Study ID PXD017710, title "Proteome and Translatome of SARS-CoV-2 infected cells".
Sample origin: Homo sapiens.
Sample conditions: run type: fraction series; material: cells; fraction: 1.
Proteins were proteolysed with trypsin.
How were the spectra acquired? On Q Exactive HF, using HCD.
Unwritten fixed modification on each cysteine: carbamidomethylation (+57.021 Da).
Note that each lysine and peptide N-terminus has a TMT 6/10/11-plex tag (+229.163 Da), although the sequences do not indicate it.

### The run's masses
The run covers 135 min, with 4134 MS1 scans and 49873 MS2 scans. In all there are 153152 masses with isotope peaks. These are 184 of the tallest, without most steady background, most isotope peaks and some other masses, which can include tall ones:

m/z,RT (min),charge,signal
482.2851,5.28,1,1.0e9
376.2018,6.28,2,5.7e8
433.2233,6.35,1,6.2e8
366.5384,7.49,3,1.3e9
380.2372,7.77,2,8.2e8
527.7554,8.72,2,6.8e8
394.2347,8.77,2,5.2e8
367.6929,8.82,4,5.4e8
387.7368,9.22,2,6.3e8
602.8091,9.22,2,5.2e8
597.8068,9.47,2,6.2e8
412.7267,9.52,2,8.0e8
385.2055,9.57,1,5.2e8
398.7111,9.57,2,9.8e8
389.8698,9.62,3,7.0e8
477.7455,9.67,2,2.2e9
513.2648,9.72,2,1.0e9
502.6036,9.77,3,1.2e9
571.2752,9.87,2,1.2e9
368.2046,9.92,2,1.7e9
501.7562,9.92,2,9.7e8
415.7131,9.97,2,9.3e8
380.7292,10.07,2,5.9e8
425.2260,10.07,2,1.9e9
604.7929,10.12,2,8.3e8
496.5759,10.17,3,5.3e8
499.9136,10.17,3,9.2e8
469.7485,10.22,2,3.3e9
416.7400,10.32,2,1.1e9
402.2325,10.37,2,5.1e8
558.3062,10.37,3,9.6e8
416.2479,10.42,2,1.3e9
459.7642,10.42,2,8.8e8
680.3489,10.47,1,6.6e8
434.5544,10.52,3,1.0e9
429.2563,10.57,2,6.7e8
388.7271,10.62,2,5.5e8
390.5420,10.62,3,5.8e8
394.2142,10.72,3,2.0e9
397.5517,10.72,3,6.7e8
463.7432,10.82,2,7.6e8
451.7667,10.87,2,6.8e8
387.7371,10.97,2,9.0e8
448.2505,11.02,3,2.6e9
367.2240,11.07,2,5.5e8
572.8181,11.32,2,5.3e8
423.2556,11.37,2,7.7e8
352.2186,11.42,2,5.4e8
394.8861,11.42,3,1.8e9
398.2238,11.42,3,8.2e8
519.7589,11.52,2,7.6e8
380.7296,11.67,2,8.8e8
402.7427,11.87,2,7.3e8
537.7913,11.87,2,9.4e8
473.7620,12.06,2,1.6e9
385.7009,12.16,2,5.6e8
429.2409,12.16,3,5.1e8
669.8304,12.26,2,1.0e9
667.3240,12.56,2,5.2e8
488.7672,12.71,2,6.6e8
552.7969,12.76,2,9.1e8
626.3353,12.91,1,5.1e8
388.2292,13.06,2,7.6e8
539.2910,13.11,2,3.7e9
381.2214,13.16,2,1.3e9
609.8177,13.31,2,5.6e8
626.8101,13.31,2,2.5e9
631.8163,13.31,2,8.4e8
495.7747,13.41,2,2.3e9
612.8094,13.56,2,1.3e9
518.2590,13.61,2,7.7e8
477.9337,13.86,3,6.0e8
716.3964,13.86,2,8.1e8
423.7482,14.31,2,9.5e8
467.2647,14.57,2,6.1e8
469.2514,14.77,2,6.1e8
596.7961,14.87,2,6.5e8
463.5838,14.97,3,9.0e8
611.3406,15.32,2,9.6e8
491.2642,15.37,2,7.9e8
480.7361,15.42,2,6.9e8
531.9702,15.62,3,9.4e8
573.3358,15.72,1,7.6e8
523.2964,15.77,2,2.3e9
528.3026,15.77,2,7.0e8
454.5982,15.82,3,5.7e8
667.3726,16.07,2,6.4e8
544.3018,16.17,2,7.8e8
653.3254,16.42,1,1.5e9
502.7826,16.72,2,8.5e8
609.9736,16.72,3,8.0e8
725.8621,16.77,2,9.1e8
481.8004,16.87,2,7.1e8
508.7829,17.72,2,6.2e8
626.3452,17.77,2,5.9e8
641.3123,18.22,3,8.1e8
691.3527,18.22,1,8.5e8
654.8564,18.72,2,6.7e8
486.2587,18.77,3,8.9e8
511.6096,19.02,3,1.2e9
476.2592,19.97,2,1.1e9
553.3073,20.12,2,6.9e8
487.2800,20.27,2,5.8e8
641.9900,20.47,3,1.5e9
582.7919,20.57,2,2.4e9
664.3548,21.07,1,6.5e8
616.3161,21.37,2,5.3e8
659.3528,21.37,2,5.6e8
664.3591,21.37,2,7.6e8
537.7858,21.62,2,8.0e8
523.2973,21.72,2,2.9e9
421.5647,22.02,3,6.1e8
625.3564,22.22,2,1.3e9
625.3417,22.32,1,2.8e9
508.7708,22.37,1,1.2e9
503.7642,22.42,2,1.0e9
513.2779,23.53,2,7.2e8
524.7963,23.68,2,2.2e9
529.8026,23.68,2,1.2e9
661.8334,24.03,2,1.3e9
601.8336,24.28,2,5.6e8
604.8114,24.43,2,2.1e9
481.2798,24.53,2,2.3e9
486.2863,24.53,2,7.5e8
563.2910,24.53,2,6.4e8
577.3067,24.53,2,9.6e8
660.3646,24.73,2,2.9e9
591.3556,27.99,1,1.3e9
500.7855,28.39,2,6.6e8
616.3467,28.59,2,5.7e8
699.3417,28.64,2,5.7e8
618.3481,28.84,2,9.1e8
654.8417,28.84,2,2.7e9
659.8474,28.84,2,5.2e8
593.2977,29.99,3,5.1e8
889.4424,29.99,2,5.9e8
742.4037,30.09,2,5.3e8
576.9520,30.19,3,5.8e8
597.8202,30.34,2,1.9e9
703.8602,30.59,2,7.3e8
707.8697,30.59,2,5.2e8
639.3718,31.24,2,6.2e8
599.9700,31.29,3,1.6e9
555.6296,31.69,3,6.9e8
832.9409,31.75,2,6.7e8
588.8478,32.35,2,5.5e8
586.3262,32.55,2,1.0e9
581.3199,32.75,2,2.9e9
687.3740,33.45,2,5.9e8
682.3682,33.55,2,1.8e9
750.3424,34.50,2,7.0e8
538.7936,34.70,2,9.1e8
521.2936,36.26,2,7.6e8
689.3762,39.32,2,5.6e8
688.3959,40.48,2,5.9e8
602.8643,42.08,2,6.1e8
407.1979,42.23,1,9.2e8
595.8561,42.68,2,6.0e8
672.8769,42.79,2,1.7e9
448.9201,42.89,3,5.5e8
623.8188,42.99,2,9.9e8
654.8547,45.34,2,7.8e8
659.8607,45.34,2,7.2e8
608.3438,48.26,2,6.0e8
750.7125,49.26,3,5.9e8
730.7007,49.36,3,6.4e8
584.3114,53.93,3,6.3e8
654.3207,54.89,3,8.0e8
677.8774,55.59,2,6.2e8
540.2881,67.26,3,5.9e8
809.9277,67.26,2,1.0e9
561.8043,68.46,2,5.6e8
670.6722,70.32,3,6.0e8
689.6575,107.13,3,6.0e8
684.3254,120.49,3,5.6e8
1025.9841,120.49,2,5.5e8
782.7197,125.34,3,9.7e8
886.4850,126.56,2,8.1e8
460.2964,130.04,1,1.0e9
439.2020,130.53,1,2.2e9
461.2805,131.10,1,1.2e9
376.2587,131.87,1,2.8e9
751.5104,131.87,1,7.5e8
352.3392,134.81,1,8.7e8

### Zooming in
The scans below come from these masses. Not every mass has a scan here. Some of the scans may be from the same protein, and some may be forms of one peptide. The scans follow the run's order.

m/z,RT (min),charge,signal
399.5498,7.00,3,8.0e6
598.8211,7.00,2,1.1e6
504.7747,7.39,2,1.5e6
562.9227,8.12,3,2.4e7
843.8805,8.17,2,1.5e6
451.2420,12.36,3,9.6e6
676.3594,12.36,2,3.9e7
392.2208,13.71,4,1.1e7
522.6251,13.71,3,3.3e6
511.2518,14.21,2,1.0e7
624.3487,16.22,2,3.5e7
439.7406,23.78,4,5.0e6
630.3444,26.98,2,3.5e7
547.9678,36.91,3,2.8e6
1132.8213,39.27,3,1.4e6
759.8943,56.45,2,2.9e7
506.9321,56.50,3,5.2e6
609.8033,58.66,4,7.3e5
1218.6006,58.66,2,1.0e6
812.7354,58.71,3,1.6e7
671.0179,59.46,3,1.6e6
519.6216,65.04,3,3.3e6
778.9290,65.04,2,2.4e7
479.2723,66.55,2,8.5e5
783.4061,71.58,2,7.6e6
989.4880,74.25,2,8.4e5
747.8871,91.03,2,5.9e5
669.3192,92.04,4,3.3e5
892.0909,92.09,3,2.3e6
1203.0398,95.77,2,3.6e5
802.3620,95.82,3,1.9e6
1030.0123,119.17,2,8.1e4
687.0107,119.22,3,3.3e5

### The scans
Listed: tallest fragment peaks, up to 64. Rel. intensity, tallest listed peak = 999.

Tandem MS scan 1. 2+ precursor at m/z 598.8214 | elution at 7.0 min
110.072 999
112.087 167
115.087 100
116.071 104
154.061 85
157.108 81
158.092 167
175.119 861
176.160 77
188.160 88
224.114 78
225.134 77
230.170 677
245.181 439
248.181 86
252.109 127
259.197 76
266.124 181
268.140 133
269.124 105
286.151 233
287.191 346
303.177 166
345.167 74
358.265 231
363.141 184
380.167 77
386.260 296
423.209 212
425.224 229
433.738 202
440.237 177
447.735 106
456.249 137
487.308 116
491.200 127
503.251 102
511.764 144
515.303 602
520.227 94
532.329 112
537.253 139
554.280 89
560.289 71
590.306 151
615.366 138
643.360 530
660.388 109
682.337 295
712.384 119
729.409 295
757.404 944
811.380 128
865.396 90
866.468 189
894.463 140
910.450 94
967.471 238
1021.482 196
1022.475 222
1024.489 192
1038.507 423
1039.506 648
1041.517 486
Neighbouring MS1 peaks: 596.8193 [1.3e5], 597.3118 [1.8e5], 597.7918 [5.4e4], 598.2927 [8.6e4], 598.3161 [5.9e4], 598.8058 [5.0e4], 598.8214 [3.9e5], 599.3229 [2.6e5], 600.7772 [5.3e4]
Proposed peptides:
* GVEQNHQR (firm, 99%)
Protein: Protein sel-1 homolog 1 (SEL1L, Q9UBV2)
Fragment assignments: 175.119 -> y1 | 303.177 -> y2 | 440.237 -> y3 | 554.280 -> y4 | 682.337 -> y5 | 811.380 -> y6 | 910.450 -> y7 | 287.191 -> b1 | 386.260 -> b2 | 515.303 -> b3 | 643.360 -> b4 | 757.404 -> b5 | 894.463 -> b6 | 447.735 -> b6++ | 511.764 -> b7++ | 157.108 -> y1-H2O | 158.092 -> y1-NH3 | 286.151 -> y2-NH3 | 423.209 -> y3-NH3 | 537.253 -> y4-NH3 | 503.251 -> b7-NH3++ | 259.197 -> a1 | 358.265 -> a2 | 487.308 -> a3 | 615.366 -> a4 | 729.409 -> a5 | 866.468 -> a6 | 590.306 -> precursor-NH3++ | 224.114 -> internal NH-CO | 252.109 -> internal NH | 266.124 -> internal HQ | 380.167 -> internal QNH | 110.072 -> imm(H) | 112.087 -> imm(R-NH3) | 230.170 -> tag ion

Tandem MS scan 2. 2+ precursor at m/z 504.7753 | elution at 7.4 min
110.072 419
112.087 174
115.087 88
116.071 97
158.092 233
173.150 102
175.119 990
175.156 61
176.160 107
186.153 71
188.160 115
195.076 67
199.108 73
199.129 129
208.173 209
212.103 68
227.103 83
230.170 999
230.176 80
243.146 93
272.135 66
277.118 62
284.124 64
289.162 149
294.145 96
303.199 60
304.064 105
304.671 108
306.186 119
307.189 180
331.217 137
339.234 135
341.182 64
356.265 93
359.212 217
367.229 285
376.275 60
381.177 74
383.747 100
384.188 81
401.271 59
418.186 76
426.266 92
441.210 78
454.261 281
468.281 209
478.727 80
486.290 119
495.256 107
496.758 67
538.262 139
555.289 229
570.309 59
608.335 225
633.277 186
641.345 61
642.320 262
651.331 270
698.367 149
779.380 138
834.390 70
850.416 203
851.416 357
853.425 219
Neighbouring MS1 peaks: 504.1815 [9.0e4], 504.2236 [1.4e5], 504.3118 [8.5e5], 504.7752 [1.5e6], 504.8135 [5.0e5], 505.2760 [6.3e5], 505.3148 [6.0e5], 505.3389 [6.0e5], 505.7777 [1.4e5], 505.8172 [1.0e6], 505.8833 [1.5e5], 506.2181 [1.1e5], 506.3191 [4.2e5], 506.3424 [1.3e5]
Proposed peptides:
* HSPGPER (good, 90%)
Protein: CAP-Gly domain-containing linker protein 2 (CLIP2, Q9UDT6)
Fragment assignments: 175.119 -> y1 | 555.289 -> y5 | 642.320 -> y6 | 367.229 -> b1 | 454.261 -> b2 | 608.335 -> b4 | 304.671 -> b4++ | 158.092 -> y1-NH3 | 384.188 -> y3-NH3 | 441.210 -> y4-NH3 | 538.262 -> y5-NH3 | 339.234 -> a1 | 426.266 -> a2 | 284.124 -> internal GPE | 381.177 -> internal PGPE | 110.072 -> imm(H) | 112.087 -> imm(R-NH3) | 230.170 -> tag ion

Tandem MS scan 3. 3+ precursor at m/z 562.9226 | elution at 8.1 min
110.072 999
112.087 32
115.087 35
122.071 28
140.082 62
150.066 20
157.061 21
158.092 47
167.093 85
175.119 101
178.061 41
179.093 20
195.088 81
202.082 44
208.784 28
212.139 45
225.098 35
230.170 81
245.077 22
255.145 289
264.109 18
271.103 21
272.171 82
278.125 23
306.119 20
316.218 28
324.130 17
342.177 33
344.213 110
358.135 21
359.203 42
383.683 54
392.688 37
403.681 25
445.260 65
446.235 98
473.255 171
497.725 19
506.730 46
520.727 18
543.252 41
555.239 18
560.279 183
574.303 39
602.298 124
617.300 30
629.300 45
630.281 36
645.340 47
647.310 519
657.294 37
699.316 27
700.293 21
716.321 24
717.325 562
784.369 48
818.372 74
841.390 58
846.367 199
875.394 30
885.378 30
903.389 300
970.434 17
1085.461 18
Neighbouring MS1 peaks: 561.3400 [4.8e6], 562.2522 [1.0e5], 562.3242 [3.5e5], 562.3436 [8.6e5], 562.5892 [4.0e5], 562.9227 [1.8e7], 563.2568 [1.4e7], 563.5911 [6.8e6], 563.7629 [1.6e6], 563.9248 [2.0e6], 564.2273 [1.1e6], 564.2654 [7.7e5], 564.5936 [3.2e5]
Proposed peptides:
* NEEDEGHSNSSPR (firm, 99%)
Protein: Heterogeneous nuclear ribonucleoprotein D0 (HNRNPD, Q14103)
Fragment assignments: 175.119 -> y1 | 272.171 -> y2 | 359.203 -> y3 | 446.235 -> y4 | 560.279 -> y5 | 647.310 -> y6 | 784.369 -> y7 | 392.688 -> y7++ | 841.390 -> y8 | 970.434 -> y9 | 1085.461 -> y10 | 344.213 -> b1 | 473.255 -> b2 | 602.298 -> b3 | 717.325 -> b4 | 846.367 -> b5 | 903.389 -> b6 | 520.727 -> b7++ | 158.092 -> y1-NH3 | 255.145 -> y2-NH3 | 342.177 -> y3-NH3 | 543.252 -> y5-NH3 | 629.300 -> y6-H2O | 630.281 -> y6-NH3 | 383.683 -> y7-H2O++ | 699.316 -> b4-H2O | 700.293 -> b4-NH3 | 885.378 -> b6-H2O | 555.239 -> b8-H2O++ | 316.218 -> a1 | 445.260 -> a2 | 574.303 -> a3 | 818.372 -> a5 | 875.394 -> a6 | 167.093 -> internal GH-CO | 195.088 -> internal GH | 202.082 -> internal SN | 225.098 -> internal HS | 245.077 -> internal ED | 306.119 -> internal EGH-H2O | 324.130 -> internal EGH | 110.072 -> imm(H) | 112.087 -> imm(R-NH3) | 230.170 -> tag ion

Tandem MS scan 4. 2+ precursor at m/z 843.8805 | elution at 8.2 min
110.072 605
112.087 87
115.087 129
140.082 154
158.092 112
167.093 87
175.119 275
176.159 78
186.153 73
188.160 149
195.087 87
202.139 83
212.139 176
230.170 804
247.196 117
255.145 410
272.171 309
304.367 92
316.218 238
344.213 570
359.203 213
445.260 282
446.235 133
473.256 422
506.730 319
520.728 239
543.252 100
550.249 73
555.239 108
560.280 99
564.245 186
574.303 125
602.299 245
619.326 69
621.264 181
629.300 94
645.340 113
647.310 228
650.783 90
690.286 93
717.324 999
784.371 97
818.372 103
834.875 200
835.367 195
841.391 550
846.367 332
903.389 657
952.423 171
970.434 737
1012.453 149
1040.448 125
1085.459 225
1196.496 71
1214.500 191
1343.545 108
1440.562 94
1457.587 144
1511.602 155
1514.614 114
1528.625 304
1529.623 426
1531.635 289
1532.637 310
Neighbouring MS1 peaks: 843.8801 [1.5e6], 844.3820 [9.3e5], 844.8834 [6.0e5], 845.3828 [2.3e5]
The same neutral mass as scan 3, in a different charge state and at about the same time. Shared peaks include scan 3's y3, y4, y5, y6, y7, y8, y9 and y10.
Proposed peptides:
* NEEDEGHSNSSPR (firm, 99%)
Protein: Heterogeneous nuclear ribonucleoprotein D0 (HNRNPD, Q14103)
Fragment assignments: 175.119 -> y1 | 272.171 -> y2 | 359.203 -> y3 | 446.235 -> y4 | 560.280 -> y5 | 647.310 -> y6 | 784.371 -> y7 | 841.391 -> y8 | 970.434 -> y9 | 1085.459 -> y10 | 1214.500 -> y11 | 1343.545 -> y12 | 344.213 -> b1 | 473.256 -> b2 | 602.299 -> b3 | 717.324 -> b4 | 846.367 -> b5 | 903.389 -> b6 | 1040.448 -> b7 | 520.728 -> b7++ | 564.245 -> b8++ | 621.264 -> b9++ | 158.092 -> y1-NH3 | 255.145 -> y2-NH3 | 543.252 -> y5-NH3 | 629.300 -> y6-H2O | 952.423 -> y9-H2O | 1196.496 -> y11-H2O | 555.239 -> b8-H2O++ | 316.218 -> a1 | 445.260 -> a2 | 574.303 -> a3 | 818.372 -> a5 | 1012.453 -> a7 | 834.875 -> precursor-H2O++ | 835.367 -> precursor-NH3++ | 167.093 -> internal GH-CO | 195.087 -> internal GH | 110.072 -> imm(H) | 112.087 -> imm(R-NH3) | 230.170 -> tag ion

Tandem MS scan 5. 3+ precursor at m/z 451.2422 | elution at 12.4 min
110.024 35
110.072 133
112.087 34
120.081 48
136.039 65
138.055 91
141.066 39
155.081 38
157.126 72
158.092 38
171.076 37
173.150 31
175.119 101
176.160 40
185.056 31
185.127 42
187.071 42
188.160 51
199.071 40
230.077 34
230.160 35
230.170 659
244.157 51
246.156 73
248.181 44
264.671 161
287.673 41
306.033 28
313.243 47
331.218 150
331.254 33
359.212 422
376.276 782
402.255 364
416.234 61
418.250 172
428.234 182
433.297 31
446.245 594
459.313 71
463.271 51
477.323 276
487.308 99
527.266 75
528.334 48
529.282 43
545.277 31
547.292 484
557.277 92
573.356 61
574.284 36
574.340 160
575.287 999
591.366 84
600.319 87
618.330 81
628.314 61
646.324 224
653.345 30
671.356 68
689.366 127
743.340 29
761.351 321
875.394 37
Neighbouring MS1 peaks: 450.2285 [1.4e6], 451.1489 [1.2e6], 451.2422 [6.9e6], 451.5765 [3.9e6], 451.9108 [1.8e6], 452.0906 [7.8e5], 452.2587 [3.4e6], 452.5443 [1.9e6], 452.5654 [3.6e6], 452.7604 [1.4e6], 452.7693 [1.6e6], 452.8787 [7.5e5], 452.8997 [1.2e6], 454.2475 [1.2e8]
Proposed peptides:
* ESEADNTK (firm, 99%)
Protein: PDZ and LIM domain protein 5 (PDLIM5, Q96HC4)
Fragment assignments: 376.276 -> y1 | 477.323 -> y2 | 591.366 -> y3 | 359.212 -> b1 | 446.245 -> b2 | 575.287 -> b3 | 646.324 -> b4 | 761.351 -> b5 | 875.394 -> b6 | 459.313 -> y2-H2O | 230.160 -> y2-H2O++ | 573.356 -> y3-H2O | 574.340 -> y3-NH3 | 287.673 -> y3-NH3++ | 689.366 -> y4-NH3 | 428.234 -> b2-H2O | 557.277 -> b3-H2O | 628.314 -> b4-H2O | 743.340 -> b5-H2O | 331.218 -> a1 | 418.250 -> a2 | 547.292 -> a3 | 618.330 -> a4 | 187.071 -> internal AD | 230.077 -> internal DN | 230.170 -> tag ion

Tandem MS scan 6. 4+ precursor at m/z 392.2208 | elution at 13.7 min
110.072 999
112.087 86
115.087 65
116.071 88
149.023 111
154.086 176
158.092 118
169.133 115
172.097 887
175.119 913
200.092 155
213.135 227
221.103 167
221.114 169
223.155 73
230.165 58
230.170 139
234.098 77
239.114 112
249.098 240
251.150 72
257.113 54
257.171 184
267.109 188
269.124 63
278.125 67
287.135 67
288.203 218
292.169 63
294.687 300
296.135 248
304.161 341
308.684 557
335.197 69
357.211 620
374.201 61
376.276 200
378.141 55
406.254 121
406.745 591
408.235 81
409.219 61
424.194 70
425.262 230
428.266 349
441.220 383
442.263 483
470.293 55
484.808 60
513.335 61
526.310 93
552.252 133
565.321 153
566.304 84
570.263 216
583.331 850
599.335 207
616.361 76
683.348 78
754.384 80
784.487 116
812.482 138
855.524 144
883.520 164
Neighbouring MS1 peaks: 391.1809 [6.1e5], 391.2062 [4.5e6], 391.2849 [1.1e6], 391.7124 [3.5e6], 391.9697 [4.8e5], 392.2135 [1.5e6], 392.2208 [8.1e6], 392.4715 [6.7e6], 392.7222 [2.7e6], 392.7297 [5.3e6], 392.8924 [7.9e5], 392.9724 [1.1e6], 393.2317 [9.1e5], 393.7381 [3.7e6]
Proposed peptides:
* RTEPVALEHER (firm, 99%)
Protein: Lysophosphatidylserine lipase ABHD12 (ABHD12, Q8N2K0)
Fragment assignments: 175.119 -> y1 | 304.161 -> y2 | 441.220 -> y3 | 221.114 -> y3++ | 570.263 -> y4 | 683.348 -> y5 | 754.384 -> y6 | 616.361 -> b3 | 308.684 -> b3++ | 357.211 -> b4++ | 812.482 -> b5 | 406.745 -> b5++ | 883.520 -> b6 | 442.263 -> b6++ | 158.092 -> y1-NH3 | 287.135 -> y2-NH3 | 424.194 -> y3-NH3 | 552.252 -> y4-H2O | 470.293 -> b2-NH3 | 599.335 -> b3-NH3 | 784.487 -> a5 | 855.524 -> a6 | 239.114 -> internal EH-CO | 249.098 -> internal EH-H2O | 267.109 -> internal EH | 110.072 -> imm(H) | 112.087 -> imm(R-NH3) | 230.170 -> tag ion

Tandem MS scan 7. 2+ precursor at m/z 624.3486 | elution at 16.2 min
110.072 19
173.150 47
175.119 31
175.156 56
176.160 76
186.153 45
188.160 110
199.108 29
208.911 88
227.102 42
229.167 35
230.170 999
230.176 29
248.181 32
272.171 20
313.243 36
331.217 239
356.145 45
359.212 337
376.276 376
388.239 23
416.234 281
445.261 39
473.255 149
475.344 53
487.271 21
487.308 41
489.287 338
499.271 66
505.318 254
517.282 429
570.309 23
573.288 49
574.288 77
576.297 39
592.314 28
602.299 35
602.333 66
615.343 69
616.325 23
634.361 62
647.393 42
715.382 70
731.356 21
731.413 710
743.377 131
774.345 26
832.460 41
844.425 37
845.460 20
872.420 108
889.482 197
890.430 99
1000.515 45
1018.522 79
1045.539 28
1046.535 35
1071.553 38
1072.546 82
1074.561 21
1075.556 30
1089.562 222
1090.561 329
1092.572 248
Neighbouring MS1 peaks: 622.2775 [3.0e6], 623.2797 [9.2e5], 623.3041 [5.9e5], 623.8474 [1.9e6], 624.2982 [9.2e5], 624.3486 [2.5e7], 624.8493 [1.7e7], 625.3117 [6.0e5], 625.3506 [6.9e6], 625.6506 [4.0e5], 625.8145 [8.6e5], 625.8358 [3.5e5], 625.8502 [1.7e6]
Proposed peptides:
* EGTPEEK (firm, 99%)
Protein: Rab-like protein 3 (RABL3, Q5HYI8)
Fragment assignments: 376.276 -> y1 | 505.318 -> y2 | 634.361 -> y3 | 731.413 -> y4 | 832.460 -> y5 | 889.482 -> y6 | 359.212 -> b1 | 416.234 -> b2 | 517.282 -> b3 | 743.377 -> b5 | 872.420 -> b6 | 487.308 -> y2-H2O | 499.271 -> b3-H2O | 331.217 -> a1 | 388.239 -> a2 | 489.287 -> a3 | 715.382 -> a5 | 844.425 -> a6 | 615.343 -> precursor-H2O++ | 199.108 -> internal TP | 227.102 -> internal PE | 356.145 -> internal PEE | 230.170 -> tag ion

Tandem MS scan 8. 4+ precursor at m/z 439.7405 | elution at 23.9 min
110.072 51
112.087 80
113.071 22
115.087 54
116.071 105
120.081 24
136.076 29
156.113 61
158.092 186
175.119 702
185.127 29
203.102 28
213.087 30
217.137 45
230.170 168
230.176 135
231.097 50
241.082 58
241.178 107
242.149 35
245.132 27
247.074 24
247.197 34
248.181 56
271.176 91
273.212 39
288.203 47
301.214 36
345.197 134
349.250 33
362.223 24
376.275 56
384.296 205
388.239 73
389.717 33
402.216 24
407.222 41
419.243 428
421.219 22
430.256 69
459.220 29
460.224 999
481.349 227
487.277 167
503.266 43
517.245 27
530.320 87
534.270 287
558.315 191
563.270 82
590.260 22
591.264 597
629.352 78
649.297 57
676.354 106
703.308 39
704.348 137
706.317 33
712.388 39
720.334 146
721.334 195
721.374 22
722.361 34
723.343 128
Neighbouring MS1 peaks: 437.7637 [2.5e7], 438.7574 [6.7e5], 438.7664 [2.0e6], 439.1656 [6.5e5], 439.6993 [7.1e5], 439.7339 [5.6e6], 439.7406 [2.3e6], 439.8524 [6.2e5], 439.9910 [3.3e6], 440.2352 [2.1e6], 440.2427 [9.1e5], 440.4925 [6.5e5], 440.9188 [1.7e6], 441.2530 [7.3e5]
Proposed peptides: unknown

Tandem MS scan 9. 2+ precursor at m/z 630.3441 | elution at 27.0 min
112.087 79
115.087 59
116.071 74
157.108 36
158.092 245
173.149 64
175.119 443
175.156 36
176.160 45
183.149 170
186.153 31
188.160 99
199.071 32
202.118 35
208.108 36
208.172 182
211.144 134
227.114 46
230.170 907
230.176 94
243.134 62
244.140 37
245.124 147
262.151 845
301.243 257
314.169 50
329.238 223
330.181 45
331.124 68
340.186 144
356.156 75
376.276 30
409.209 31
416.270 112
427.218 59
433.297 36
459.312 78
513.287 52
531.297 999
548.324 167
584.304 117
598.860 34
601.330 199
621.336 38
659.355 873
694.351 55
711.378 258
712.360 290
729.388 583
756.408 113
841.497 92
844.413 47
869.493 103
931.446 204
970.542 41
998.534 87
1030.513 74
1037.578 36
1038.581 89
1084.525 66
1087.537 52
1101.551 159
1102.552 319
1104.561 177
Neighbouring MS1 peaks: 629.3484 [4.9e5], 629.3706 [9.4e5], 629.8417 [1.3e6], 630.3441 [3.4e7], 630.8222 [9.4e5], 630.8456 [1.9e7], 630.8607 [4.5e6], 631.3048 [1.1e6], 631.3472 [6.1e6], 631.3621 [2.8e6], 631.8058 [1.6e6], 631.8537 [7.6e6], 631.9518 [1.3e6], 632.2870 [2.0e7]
Proposed peptides:
* VSDQPLESR (firm, 99%)
Protein: Peroxisomal bifunctional enzyme (EHHADH, Q08426)
Fragment assignments: 175.119 -> y1 | 262.151 -> y2 | 601.330 -> y5 | 729.388 -> y6 | 844.413 -> y7 | 931.446 -> y8 | 329.238 -> b1 | 416.270 -> b2 | 531.297 -> b3 | 659.355 -> b4 | 756.408 -> b5 | 869.493 -> b6 | 998.534 -> b7 | 157.108 -> y1-H2O | 158.092 -> y1-NH3 | 244.140 -> y2-H2O | 245.124 -> y2-NH3 | 584.304 -> y5-NH3 | 711.378 -> y6-H2O | 712.360 -> y6-NH3 | 513.287 -> b3-H2O | 301.243 -> a1 | 841.497 -> a6 | 970.542 -> a7 | 621.336 -> precursor-H2O++ | 183.149 -> internal PL-CO | 211.144 -> internal PL | 243.134 -> internal LE | 331.124 -> internal SDQ | 340.186 -> internal PLE | 427.218 -> internal PLES | 112.087 -> imm(R-NH3) | 230.170 -> tag ion

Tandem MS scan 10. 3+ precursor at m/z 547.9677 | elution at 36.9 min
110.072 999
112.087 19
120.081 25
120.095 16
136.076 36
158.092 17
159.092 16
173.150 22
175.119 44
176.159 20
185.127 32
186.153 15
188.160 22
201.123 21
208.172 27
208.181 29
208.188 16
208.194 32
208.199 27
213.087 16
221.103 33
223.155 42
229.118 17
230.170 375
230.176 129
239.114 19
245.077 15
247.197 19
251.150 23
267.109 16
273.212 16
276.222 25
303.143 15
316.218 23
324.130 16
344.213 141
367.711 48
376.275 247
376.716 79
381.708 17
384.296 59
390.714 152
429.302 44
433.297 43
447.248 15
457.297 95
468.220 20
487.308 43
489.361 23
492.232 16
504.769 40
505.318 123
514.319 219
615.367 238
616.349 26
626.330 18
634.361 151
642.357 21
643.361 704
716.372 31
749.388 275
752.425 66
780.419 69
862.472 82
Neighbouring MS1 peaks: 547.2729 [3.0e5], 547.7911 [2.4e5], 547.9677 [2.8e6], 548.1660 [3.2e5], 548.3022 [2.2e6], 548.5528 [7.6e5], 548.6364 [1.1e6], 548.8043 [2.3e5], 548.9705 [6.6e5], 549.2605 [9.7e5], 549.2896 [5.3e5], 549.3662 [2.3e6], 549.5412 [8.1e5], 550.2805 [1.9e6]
Proposed peptides:
* NLGEHIDEEK (firm, 99%)
Protein: 2-5A-dependent ribonuclease (RNASEL, Q05823)
Fragment assignments: 376.275 -> y1 | 505.318 -> y2 | 634.361 -> y3 | 749.388 -> y4 | 862.472 -> y5 | 344.213 -> b1 | 457.297 -> b2 | 514.319 -> b3 | 643.361 -> b4 | 780.419 -> b5 | 390.714 -> b5++ | 504.769 -> b7++ | 487.308 -> y2-H2O | 616.349 -> y3-H2O | 626.330 -> b4-NH3 | 381.708 -> b5-H2O++ | 316.218 -> a1 | 429.302 -> a2 | 615.367 -> a4 | 752.425 -> a5 | 201.123 -> internal ID-CO | 223.155 -> internal HI-CO | 229.118 -> internal ID | 239.114 -> internal EH-CO | 245.077 -> internal DE | 251.150 -> internal HI | 267.109 -> internal EH | 324.130 -> internal GEH | 110.072 -> imm(H) | 230.170 -> tag ion

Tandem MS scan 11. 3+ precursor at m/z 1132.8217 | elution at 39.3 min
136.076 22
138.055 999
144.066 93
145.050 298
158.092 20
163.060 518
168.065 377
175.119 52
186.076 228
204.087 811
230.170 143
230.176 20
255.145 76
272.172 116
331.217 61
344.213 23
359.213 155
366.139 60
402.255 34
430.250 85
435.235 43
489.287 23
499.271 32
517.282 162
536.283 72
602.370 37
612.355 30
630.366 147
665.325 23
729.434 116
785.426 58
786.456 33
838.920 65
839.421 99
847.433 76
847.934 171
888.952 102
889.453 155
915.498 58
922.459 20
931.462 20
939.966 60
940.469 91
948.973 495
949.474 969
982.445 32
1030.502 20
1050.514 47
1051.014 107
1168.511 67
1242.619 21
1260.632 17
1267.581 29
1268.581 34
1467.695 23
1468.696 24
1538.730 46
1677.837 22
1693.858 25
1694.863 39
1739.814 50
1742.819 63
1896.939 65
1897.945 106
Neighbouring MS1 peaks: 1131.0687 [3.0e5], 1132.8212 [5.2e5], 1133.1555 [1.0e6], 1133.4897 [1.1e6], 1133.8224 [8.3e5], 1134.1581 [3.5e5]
Proposed peptides:
* EASIVGEN(HexNAc2Hex8)ETYPR (good, 90%)
Protein: Protein sel-1 homolog 1 (SEL1L, Q9UBV2)
Fragment assignments: 175.119 -> y1 | 272.172 -> y2 | 435.235 -> y3 | 536.283 -> y4 | 665.325 -> y5 | 359.213 -> b1 | 430.250 -> b2 | 517.282 -> b3 | 630.366 -> b4 | 729.434 -> b5 | 786.456 -> b6 | 915.498 -> b7 | 158.092 -> y1-NH3 | 255.145 -> y2-NH3 | 499.271 -> b3-H2O | 612.355 -> b4-H2O | 331.217 -> a1 | 402.255 -> a2 | 489.287 -> a3 | 602.370 -> a4 | 138.055 -> oxonium HexNAc fragment | 144.066 -> oxonium HexNAc fragment | 168.065 -> oxonium HexNAc-2H2O | 186.076 -> oxonium HexNAc-H2O | 204.087 -> oxonium HexNAc | 366.139 -> oxonium HexHexNAc | 847.433 -> Y0++ | 948.973 -> Y1++ | 1050.514 -> Y2++ | 1693.858 -> Y0 | 1896.939 -> Y1 | 136.076 -> imm(Y) | 230.170 -> tag ion | 949.474 -> Y1++ 13C | 1051.014 -> Y2++ 13C | 1694.863 -> Y0 13C | 1897.945 -> Y1 13C

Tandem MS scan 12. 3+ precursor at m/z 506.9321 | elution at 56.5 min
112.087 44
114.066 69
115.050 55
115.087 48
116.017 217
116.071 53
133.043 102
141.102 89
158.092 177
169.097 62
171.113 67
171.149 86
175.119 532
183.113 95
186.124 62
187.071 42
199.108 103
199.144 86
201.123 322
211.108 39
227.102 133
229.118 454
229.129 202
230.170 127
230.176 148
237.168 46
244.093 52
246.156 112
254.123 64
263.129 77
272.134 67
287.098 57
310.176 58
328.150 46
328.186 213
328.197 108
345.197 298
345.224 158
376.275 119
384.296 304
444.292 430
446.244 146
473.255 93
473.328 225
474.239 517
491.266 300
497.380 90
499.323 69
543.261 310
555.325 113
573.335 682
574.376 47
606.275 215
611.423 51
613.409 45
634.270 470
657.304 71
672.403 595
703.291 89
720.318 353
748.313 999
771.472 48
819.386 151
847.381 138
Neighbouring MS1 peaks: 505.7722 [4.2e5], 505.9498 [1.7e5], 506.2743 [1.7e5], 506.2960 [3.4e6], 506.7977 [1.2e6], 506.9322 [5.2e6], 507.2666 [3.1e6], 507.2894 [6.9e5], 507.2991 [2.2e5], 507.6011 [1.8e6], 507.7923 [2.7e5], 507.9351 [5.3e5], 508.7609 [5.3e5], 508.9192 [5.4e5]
Proposed peptides:
* DECNVVEVVAR (firm, 99%)
Protein: Nucleoplasmin-3 (NPM3, O75607)
Fragment assignments: 175.119 -> y1 | 246.156 -> y2 | 345.224 -> y3 | 444.292 -> y4 | 573.335 -> y5 | 672.403 -> y6 | 771.472 -> y7 | 345.197 -> b1 | 474.239 -> b2 | 634.270 -> b3 | 748.313 -> b4 | 847.381 -> b5 | 158.092 -> y1-NH3 | 229.129 -> y2-NH3 | 328.197 -> y3-NH3 | 555.325 -> y5-H2O | 446.244 -> a2 | 606.275 -> a3 | 720.318 -> a4 | 819.386 -> a5 | 171.113 -> internal VA | 171.149 -> internal VV-CO | 199.144 -> internal VV | 201.123 -> internal VE-CO | 211.108 -> internal VE-H2O | 229.118 -> internal VE | 310.176 -> internal VVE-H2O | 328.186 -> internal VVE | 112.087 -> imm(R-NH3) | 133.043 -> imm(C(cam)) | 230.170 -> tag ion

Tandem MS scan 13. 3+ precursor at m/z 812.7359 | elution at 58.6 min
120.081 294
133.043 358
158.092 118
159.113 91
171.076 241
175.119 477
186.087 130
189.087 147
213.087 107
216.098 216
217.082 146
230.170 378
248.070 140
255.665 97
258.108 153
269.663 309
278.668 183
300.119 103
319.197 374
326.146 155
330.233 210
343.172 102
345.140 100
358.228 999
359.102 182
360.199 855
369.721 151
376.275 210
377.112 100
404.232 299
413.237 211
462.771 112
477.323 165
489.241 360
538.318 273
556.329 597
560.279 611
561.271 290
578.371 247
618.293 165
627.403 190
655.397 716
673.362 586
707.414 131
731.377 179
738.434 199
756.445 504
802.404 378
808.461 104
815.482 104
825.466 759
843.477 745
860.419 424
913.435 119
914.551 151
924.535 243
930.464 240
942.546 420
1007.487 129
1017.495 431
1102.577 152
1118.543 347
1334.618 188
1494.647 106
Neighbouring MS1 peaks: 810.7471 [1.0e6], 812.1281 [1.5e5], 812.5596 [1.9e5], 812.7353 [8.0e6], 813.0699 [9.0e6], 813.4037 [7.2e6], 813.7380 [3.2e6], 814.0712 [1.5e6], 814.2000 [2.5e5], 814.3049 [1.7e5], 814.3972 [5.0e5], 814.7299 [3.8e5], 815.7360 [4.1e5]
Proposed peptides:
* QPTVTSVCSETSQELAEGQR (firm, 99%)
Protein: PDZ and LIM domain protein 5 (PDLIM5, Q96HC4)
Fragment assignments: 175.119 -> y1 | 360.199 -> y3 | 489.241 -> y4 | 560.279 -> y5 | 673.362 -> y6 | 802.404 -> y7 | 930.464 -> y8 | 1017.495 -> y9 | 1118.543 -> y10 | 1334.618 -> y12 | 1494.647 -> y13 | 358.228 -> b1 | 556.329 -> b3 | 655.397 -> b4 | 756.445 -> b5 | 843.477 -> b6 | 942.546 -> b7 | 1102.577 -> b8 | 158.092 -> y1-NH3 | 343.172 -> y3-NH3 | 913.435 -> y8-NH3 | 538.318 -> b3-H2O | 738.434 -> b5-H2O | 825.466 -> b6-H2O | 924.535 -> b7-H2O | 330.233 -> a1 | 627.403 -> a4 | 815.482 -> a6 | 914.551 -> a7 | 171.076 -> internal TS-H2O | 186.087 -> internal GQ | 189.087 -> internal TS | 216.098 -> internal SQ | 217.082 -> internal SE | 248.070 -> internal CS | 258.108 -> internal QE | 345.140 -> internal SQE | 359.102 -> internal CSE-H2O | 377.112 -> internal CSE | 133.043 -> imm(C(cam)) | 230.170 -> tag ion

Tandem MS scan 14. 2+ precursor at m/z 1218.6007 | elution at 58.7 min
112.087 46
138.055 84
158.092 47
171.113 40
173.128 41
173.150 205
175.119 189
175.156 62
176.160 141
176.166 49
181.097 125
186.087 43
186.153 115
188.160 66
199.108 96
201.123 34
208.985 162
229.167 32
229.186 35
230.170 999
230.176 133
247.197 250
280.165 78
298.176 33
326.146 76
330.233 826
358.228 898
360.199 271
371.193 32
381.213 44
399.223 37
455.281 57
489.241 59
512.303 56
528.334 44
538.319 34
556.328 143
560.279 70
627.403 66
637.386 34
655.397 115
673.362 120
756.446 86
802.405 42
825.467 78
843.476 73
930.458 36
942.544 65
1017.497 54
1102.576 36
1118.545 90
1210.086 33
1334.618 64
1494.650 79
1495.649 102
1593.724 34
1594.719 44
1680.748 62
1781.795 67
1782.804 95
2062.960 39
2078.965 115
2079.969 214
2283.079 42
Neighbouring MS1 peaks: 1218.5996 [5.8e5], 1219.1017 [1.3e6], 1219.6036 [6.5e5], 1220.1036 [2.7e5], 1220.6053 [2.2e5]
The same neutral mass as scan 13, at another charge and at about the same time. Recurring here: scan 13's y5, y6, y7, y8, y9, y10, y12 and y13.
Proposed peptides:
* QPTVTSVCSETSQELAEGQR (firm, 99%)
Protein: PDZ and LIM domain protein 5 (PDLIM5, Q96HC4)
Fragment assignments: 175.119 -> y1 | 360.199 -> y3 | 489.241 -> y4 | 560.279 -> y5 | 673.362 -> y6 | 802.405 -> y7 | 930.458 -> y8 | 1017.497 -> y9 | 1118.545 -> y10 | 1334.618 -> y12 | 1494.650 -> y13 | 1593.724 -> y14 | 1680.748 -> y15 | 1781.795 -> y16 | 2078.965 -> y19 | 358.228 -> b1 | 455.281 -> b2 | 556.328 -> b3 | 655.397 -> b4 | 756.446 -> b5 | 843.476 -> b6 | 942.544 -> b7 | 1102.576 -> b8 | 158.092 -> y1-NH3 | 538.319 -> b3-H2O | 637.386 -> b4-H2O | 825.467 -> b6-H2O | 330.233 -> a1 | 528.334 -> a3 | 627.403 -> a4 | 1210.086 -> precursor-NH3++ | 171.113 -> internal PT-CO | 173.128 -> internal TV-CO | 181.097 -> internal PT-H2O | 186.087 -> internal GQ | 199.108 -> internal PT | 201.123 -> internal TV | 280.165 -> internal PTV-H2O | 298.176 -> internal PTV | 371.193 -> internal QEL | 399.223 -> internal PTVT | 112.087 -> imm(R-NH3) | 230.170 -> tag ion | 1495.649 -> y13 13C | 1594.719 -> y14 13C | 1782.804 -> y16 13C | 2079.969 -> y19 13C

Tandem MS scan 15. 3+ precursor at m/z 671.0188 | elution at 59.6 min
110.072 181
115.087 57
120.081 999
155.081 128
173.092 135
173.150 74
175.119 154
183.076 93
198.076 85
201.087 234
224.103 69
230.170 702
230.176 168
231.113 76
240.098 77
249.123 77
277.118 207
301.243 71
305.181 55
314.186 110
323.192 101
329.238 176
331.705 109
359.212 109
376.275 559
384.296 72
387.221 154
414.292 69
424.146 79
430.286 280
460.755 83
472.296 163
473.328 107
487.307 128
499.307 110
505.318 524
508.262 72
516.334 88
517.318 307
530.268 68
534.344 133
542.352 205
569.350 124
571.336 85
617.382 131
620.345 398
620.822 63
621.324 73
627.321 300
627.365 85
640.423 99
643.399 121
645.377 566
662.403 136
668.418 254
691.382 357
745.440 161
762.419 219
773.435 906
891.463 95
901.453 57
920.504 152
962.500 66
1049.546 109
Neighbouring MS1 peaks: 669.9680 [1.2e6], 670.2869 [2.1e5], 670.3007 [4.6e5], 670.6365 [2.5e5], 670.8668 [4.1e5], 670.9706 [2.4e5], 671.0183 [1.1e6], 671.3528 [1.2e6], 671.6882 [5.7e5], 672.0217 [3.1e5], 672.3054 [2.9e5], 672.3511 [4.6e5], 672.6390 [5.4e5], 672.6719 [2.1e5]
Proposed peptides:
* VTSQQFEAEAADEK (firm, 99%)
Protein: Tetratricopeptide repeat protein 33 (TTC33, Q6PID6)
Fragment assignments: 376.275 -> y1 | 505.318 -> y2 | 620.345 -> y3 | 691.382 -> y4 | 762.419 -> y5 | 891.463 -> y6 | 962.500 -> y7 | 329.238 -> b1 | 430.286 -> b2 | 517.318 -> b3 | 645.377 -> b4 | 773.435 -> b5 | 920.504 -> b6 | 1049.546 -> b7 | 487.307 -> y2-H2O | 499.307 -> b3-H2O | 627.365 -> b4-H2O | 301.243 -> a1 | 617.382 -> a4 | 745.440 -> a5 | 173.092 -> internal EA-CO | 183.076 -> internal EA-H2O | 201.087 -> internal EA | 249.123 -> internal FE-CO | 277.118 -> internal FE | 120.081 -> imm(F) | 230.170 -> tag ion

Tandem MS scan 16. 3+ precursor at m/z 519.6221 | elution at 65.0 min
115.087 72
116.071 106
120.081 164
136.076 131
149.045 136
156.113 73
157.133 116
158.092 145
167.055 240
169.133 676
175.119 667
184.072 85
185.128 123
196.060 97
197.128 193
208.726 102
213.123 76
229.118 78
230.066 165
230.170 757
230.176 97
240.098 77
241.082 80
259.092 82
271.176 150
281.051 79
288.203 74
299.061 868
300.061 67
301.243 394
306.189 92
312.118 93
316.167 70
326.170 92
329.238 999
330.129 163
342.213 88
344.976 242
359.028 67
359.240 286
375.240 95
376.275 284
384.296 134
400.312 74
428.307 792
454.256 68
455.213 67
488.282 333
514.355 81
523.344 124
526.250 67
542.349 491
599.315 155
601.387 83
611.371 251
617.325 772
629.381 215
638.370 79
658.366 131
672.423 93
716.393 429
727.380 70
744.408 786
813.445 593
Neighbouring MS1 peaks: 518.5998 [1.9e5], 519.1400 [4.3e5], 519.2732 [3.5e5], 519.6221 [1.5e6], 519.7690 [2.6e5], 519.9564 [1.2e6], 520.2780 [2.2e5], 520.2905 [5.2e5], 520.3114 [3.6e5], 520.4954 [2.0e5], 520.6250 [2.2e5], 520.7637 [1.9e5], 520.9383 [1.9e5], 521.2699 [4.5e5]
Proposed peptides:
* VVNSDPVEEAIR (firm, 99%)
Protein: Peroxisomal bifunctional enzyme (EHHADH, Q08426)
Fragment assignments: 175.119 -> y1 | 288.203 -> y2 | 359.240 -> y3 | 488.282 -> y4 | 617.325 -> y5 | 716.393 -> y6 | 813.445 -> y7 | 329.238 -> b1 | 428.307 -> b2 | 542.349 -> b3 | 629.381 -> b4 | 744.408 -> b5 | 158.092 -> y1-NH3 | 271.176 -> y2-NH3 | 342.213 -> y3-NH3 | 599.315 -> y5-H2O | 611.371 -> b4-H2O | 727.380 -> b5-NH3 | 301.243 -> a1 | 400.312 -> a2 | 514.355 -> a3 | 601.387 -> a4 | 157.133 -> internal AI-CO | 169.133 -> internal PV-CO | 185.128 -> internal AI | 197.128 -> internal PV | 229.118 -> internal VE | 241.082 -> internal EE-H2O | 259.092 -> internal EE | 312.118 -> internal EEA-H2O | 326.170 -> internal PVE | 330.129 -> internal EEA | 455.213 -> internal PVEE | 526.250 -> internal PVEEA | 230.170 -> tag ion

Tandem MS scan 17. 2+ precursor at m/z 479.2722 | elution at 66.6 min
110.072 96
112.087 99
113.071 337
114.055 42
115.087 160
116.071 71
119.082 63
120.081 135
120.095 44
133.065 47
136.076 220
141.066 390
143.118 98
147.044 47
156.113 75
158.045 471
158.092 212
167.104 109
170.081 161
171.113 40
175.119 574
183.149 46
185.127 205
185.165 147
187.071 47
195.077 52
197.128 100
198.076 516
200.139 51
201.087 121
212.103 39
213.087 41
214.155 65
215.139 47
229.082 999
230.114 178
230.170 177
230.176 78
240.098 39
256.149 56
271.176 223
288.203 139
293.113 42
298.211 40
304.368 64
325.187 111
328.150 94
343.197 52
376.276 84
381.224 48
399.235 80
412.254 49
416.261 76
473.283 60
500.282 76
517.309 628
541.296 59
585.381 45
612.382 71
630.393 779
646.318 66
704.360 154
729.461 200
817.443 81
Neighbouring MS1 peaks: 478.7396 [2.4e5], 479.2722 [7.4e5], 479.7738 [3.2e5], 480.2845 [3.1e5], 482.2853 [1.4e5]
Proposed peptides: no confident match

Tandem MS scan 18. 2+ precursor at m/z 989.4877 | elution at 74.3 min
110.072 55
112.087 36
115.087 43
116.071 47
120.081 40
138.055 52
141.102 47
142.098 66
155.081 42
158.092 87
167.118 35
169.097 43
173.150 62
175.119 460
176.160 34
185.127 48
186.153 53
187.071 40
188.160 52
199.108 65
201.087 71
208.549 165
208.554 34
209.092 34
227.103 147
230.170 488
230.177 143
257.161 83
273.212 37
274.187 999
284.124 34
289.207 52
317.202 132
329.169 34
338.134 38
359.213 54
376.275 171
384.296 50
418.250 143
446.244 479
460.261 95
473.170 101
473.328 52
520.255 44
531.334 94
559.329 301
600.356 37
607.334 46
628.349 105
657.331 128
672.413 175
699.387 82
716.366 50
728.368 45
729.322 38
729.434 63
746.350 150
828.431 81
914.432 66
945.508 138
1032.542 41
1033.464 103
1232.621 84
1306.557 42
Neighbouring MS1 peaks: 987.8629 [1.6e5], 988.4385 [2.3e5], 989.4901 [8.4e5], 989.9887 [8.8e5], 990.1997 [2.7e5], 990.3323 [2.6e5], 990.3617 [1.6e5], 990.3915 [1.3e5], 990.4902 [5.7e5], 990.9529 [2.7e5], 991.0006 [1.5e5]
Proposed peptides:
* SELLGTDSAEPEMDVR (firm, 99%)
Protein: Vesicle transport protein USE1 (USE1, Q9NZ43)
Fragment assignments: 175.119 -> y1 | 274.187 -> y2 | 520.255 -> y4 | 746.350 -> y6 | 1033.464 -> y9 | 1306.557 -> y12 | 317.202 -> b1 | 446.244 -> b2 | 559.329 -> b3 | 672.413 -> b4 | 729.434 -> b5 | 945.508 -> b7 | 1032.542 -> b8 | 1232.621 -> b10 | 158.092 -> y1-NH3 | 257.161 -> y2-NH3 | 729.322 -> y6-NH3 | 289.207 -> a1 | 418.250 -> a2 | 531.334 -> a3 | 199.108 -> internal EP-CO | 201.087 -> internal AE | 209.092 -> internal EP-H2O | 227.103 -> internal EP | 473.170 -> internal PEMD | 112.087 -> imm(R-NH3) | 230.170 -> tag ion

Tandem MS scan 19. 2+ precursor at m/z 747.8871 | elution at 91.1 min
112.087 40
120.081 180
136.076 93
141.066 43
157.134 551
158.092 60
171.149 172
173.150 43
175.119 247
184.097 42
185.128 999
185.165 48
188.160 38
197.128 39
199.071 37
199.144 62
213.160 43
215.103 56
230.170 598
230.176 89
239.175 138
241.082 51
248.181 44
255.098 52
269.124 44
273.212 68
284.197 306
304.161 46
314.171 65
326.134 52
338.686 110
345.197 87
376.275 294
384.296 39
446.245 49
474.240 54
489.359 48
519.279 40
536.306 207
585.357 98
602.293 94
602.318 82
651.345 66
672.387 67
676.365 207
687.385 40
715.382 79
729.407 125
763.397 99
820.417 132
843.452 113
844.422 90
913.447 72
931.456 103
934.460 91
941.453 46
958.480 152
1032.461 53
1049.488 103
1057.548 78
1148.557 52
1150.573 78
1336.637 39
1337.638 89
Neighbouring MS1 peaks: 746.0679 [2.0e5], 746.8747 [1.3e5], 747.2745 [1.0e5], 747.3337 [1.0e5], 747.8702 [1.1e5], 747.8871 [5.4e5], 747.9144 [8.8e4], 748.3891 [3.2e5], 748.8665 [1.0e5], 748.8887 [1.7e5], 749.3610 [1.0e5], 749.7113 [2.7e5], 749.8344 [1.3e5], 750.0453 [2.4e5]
Proposed peptides:
* DEQLESLFQ(deam)R (firm, 99%)
Protein: Eukaryotic translation initiation factor 2 subunit 1 (EIF2S1, P05198)
Fragment assignments: 175.119 -> y1 | 304.161 -> y2 | 651.345 -> y5 | 1150.573 -> y9 | 345.197 -> b1 | 474.240 -> b2 | 602.293 -> b3 | 715.382 -> b4 | 844.422 -> b5 | 931.456 -> b6 | 158.092 -> y1-NH3 | 913.447 -> b6-H2O | 446.245 -> a2 | 687.385 -> a4 | 112.087 -> imm(R-NH3) | 120.081 -> imm(F) | 230.170 -> tag ion

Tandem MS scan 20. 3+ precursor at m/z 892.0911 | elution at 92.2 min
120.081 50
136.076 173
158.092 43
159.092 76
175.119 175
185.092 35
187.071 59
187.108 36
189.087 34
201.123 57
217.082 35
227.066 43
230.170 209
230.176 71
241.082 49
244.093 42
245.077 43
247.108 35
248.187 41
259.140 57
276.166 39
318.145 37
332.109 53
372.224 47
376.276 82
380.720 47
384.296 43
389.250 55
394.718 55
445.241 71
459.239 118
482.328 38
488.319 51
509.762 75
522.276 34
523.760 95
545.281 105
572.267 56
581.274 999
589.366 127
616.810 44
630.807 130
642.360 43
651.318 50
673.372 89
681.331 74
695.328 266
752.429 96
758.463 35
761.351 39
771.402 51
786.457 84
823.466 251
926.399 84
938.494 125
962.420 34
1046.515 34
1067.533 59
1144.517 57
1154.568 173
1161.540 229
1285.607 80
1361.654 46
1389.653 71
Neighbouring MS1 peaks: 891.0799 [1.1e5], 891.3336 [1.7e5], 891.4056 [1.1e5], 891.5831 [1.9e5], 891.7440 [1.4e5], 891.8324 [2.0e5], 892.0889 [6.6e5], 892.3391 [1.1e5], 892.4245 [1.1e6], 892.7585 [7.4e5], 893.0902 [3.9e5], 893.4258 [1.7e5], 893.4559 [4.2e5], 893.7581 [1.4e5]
Proposed peptides:
* IRCEEEDVEMSEDAYTVLTR (firm, 99%)
Protein: RuvB-like 2 (RUVBL2, Q9Y230)
Fragment assignments: 175.119 -> y1 | 276.166 -> y2 | 389.250 -> y3 | 488.319 -> y4 | 589.366 -> y5 | 752.429 -> y6 | 823.466 -> y7 | 938.494 -> y8 | 1067.533 -> y9 | 1154.568 -> y10 | 1285.607 -> y11 | 394.718 -> b4++ | 459.239 -> b5++ | 1046.515 -> b6 | 523.760 -> b6++ | 1161.540 -> b7 | 581.274 -> b7++ | 630.807 -> b8++ | 1389.653 -> b9 | 695.328 -> b9++ | 926.399 -> b13++ | 158.092 -> y1-NH3 | 259.140 -> y2-NH3 | 372.224 -> y3-NH3 | 482.328 -> b2-NH3 | 642.360 -> b3-NH3 | 771.402 -> b4-NH3 | 1144.517 -> b7-NH3 | 572.267 -> b7-H2O++ | 1361.654 -> a9 | 187.071 -> internal DA | 189.087 -> internal SE-CO | 201.123 -> internal TV | 217.082 -> internal SE | 227.066 -> internal ED-H2O | 245.077 -> internal ED | 332.109 -> internal SED | 136.076 -> imm(Y) | 230.170 -> tag ion

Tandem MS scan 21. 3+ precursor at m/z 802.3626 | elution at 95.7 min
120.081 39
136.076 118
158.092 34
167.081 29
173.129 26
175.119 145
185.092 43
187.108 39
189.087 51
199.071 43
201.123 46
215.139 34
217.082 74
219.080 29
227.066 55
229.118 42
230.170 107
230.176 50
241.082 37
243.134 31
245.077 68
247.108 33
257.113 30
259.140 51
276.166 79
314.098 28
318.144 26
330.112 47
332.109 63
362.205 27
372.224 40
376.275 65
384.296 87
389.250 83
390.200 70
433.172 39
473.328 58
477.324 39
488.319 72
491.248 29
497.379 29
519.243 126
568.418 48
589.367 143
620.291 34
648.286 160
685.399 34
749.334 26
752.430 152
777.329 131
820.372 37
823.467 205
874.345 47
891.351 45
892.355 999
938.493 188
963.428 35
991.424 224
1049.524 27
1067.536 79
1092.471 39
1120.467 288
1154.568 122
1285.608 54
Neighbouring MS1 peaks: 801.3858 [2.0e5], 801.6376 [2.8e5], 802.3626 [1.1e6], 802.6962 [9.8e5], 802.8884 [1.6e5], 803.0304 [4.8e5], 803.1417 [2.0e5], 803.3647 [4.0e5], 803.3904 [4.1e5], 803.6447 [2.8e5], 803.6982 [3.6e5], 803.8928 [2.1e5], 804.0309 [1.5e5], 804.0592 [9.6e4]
Compared with scan 20, this peptide measures about 269.19 Da lighter. Shared peaks include scan 20's y4, y5, y6, y7, y8, y9, y10 and y11. Moved by the same mass: scan 20's b6 to 777.329 (b4 here), b7 to 892.355 (b5 here), b9 to 1120.467 (b7 here).
Proposed peptides:
* CEEEDVEMSEDAYTVLTR (firm, 99%)
Protein: RuvB-like 2 (RUVBL2, Q9Y230)
Fragment assignments: 175.119 -> y1 | 276.166 -> y2 | 389.250 -> y3 | 488.319 -> y4 | 589.367 -> y5 | 752.430 -> y6 | 823.467 -> y7 | 938.493 -> y8 | 1067.536 -> y9 | 1154.568 -> y10 | 1285.608 -> y11 | 390.200 -> b1 | 519.243 -> b2 | 648.286 -> b3 | 777.329 -> b4 | 892.355 -> b5 | 991.424 -> b6 | 1120.467 -> b7 | 158.092 -> y1-NH3 | 259.140 -> y2-NH3 | 372.224 -> y3-NH3 | 1049.524 -> y9-H2O | 874.345 -> b5-H2O | 362.205 -> a1 | 491.248 -> a2 | 620.291 -> a3 | 749.334 -> a4 | 963.428 -> a6 | 1092.471 -> a7 | 173.129 -> internal TV-CO | 189.087 -> internal SE-CO | 199.071 -> internal SE-H2O | 201.123 -> internal TV | 215.139 -> internal LT | 217.082 -> internal SE | 219.080 -> internal MS | 227.066 -> internal ED-H2O | 229.118 -> internal VE | 245.077 -> internal ED | 314.098 -> internal SED-H2O | 332.109 -> internal SED | 136.076 -> imm(Y) | 230.170 -> tag ion

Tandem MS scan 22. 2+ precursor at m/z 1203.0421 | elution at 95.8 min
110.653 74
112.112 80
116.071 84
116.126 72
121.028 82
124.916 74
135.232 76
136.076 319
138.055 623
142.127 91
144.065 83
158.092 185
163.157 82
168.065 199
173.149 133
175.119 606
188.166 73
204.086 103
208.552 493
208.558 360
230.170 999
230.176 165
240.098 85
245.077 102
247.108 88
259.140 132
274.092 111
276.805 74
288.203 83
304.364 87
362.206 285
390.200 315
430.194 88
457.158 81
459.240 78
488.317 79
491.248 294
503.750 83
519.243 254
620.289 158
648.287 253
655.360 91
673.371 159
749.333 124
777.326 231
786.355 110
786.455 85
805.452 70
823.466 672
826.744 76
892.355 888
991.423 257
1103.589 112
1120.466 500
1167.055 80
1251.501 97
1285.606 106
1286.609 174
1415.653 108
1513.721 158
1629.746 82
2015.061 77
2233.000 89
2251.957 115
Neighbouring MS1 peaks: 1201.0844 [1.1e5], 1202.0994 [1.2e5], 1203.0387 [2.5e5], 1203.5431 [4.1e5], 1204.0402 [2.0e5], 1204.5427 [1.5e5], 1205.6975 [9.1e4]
The same neutral mass as scan 21, at another charge and at about the same time. Shared peaks include scan 21's b4, b5, b6, b7, y1, y4, y7 and y11.
Proposed peptides:
* CEEEDVEMSEDAYTVLTR (firm, 99%)
Protein: RuvB-like 2 (RUVBL2, Q9Y230)
Fragment assignments: 175.119 -> y1 | 488.317 -> y4 | 823.466 -> y7 | 1285.606 -> y11 | 1513.721 -> y13 | 390.200 -> b1 | 519.243 -> b2 | 648.287 -> b3 | 777.326 -> b4 | 892.355 -> b5 | 991.423 -> b6 | 1120.466 -> b7 | 1251.501 -> b8 | 158.092 -> y1-NH3 | 259.140 -> y2-NH3 | 805.452 -> y7-H2O | 362.206 -> a1 | 491.248 -> a2 | 620.289 -> a3 | 749.333 -> a4 | 245.077 -> internal ED | 136.076 -> imm(Y) | 230.170 -> tag ion

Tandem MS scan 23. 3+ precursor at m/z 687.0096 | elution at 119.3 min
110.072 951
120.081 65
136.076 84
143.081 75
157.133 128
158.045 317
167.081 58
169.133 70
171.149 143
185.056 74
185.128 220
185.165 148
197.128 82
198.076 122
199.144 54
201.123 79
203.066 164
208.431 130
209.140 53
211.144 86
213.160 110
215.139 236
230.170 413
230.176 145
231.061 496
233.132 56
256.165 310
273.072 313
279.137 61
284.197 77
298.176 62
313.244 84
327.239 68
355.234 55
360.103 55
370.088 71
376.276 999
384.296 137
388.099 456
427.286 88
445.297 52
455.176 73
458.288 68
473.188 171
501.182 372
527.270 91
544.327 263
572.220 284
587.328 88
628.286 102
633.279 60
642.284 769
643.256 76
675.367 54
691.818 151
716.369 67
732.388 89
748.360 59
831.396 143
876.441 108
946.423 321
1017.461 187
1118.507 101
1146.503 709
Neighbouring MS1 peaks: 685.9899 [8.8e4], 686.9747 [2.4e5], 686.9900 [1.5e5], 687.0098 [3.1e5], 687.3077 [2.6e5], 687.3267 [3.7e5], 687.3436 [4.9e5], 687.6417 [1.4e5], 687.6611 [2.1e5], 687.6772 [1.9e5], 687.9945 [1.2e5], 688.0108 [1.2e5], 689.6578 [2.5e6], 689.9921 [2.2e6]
Proposed peptides:
* VEEEDDAEHVLALTM(ox)L (firm, 99%)
Protein: Nucleoplasmin-3 (NPM3, O75607)
Fragment assignments: 279.137 -> y2 | 458.288 -> b2 | 587.328 -> b3 | 716.369 -> b4 | 831.396 -> b5 | 946.423 -> b6 | 1017.461 -> b7 | 1146.503 -> b8 | 642.284 -> b9++ | 691.818 -> b10++ | 748.360 -> b11++ | 215.139 -> y2-CH4SO | 633.279 -> b9-H2O++ | 1118.507 -> a8 | 284.197 -> internal VLA | 360.103 -> internal EDD | 110.072 -> imm(H) | 230.170 -> tag ion

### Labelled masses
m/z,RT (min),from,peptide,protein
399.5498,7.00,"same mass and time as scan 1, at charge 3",GVEQNHQR,SEL1L
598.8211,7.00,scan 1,GVEQNHQR,SEL1L
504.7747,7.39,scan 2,HSPGPER,CLIP2
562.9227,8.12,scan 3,NEEDEGHSNSSPR,HNRNPD
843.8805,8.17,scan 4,NEEDEGHSNSSPR,HNRNPD
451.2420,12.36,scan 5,ESEADNTK,PDLIM5
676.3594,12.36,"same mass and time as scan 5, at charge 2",ESEADNTK,PDLIM5
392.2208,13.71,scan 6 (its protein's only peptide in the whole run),RTEPVALEHER,ABHD12 (rests on one peptide)
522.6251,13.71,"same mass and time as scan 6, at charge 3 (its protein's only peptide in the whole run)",RTEPVALEHER,ABHD12 (rests on one peptide)
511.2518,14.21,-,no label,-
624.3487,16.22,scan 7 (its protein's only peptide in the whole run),EGTPEEK,RABL3 (rests on one peptide)
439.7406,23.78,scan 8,no label,-
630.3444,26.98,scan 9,VSDQPLESR,EHHADH
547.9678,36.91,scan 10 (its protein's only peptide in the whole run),NLGEHIDEEK,RNASEL (rests on one peptide)
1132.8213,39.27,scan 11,EASIVGEN(HexNAc2Hex8)ETYPR,SEL1L
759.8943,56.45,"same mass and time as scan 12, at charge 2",DECNVVEVVAR,NPM3
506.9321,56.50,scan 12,DECNVVEVVAR,NPM3
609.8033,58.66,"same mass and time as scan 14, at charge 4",QPTVTSVCSETSQELAEGQR,PDLIM5
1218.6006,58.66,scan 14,QPTVTSVCSETSQELAEGQR,PDLIM5
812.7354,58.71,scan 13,QPTVTSVCSETSQELAEGQR,PDLIM5
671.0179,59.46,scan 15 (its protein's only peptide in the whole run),VTSQQFEAEAADEK,TTC33 (rests on one peptide)
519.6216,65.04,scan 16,VVNSDPVEEAIR,EHHADH
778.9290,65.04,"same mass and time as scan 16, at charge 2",VVNSDPVEEAIR,EHHADH
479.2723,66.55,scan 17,no label,-
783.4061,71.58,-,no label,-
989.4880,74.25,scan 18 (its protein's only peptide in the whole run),SELLGTDSAEPEMDVR,USE1 (rests on one peptide)
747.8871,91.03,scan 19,DEQLESLFQ(deam)R,EIF2S1
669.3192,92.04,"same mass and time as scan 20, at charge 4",IRCEEEDVEMSEDAYTVLTR,RUVBL2
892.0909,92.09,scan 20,IRCEEEDVEMSEDAYTVLTR,RUVBL2
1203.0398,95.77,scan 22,CEEEDVEMSEDAYTVLTR,RUVBL2
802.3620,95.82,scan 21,CEEEDVEMSEDAYTVLTR,RUVBL2
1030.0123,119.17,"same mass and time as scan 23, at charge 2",VEEEDDAEHVLALTM(ox)L,NPM3
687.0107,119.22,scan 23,VEEEDDAEHVLALTM(ox)L,NPM3

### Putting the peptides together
- Scans 1 and 11: 2 peptides of Protein sel-1 homolog 1 (SEL1L, Q9UBV2). These scans cover residues 389-396 and 601-613 of its 794 residues.
- Scans 5, 13 and 14: 2 peptides of PDZ and LIM domain protein 5 (PDLIM5, Q96HC4). These scans cover residues 206-225 and 297-304 of its 596 residues.
- Scans 9 and 16: 2 peptides of Peroxisomal bifunctional enzyme (EHHADH, Q08426). These scans cover residues 172-183 and 188-196 of its 723 residues.
- Scans 12 and 23: 2 peptides of Nucleoplasmin-3 (NPM3, O75607). These scans cover residues 54-69 and 77-87 of its 178 residues.
- Scans 20, 21 and 22: 2 peptides of RuvB-like 2 (RUVBL2, Q9Y230). These scans cover residues 373-392 of its 463 residues.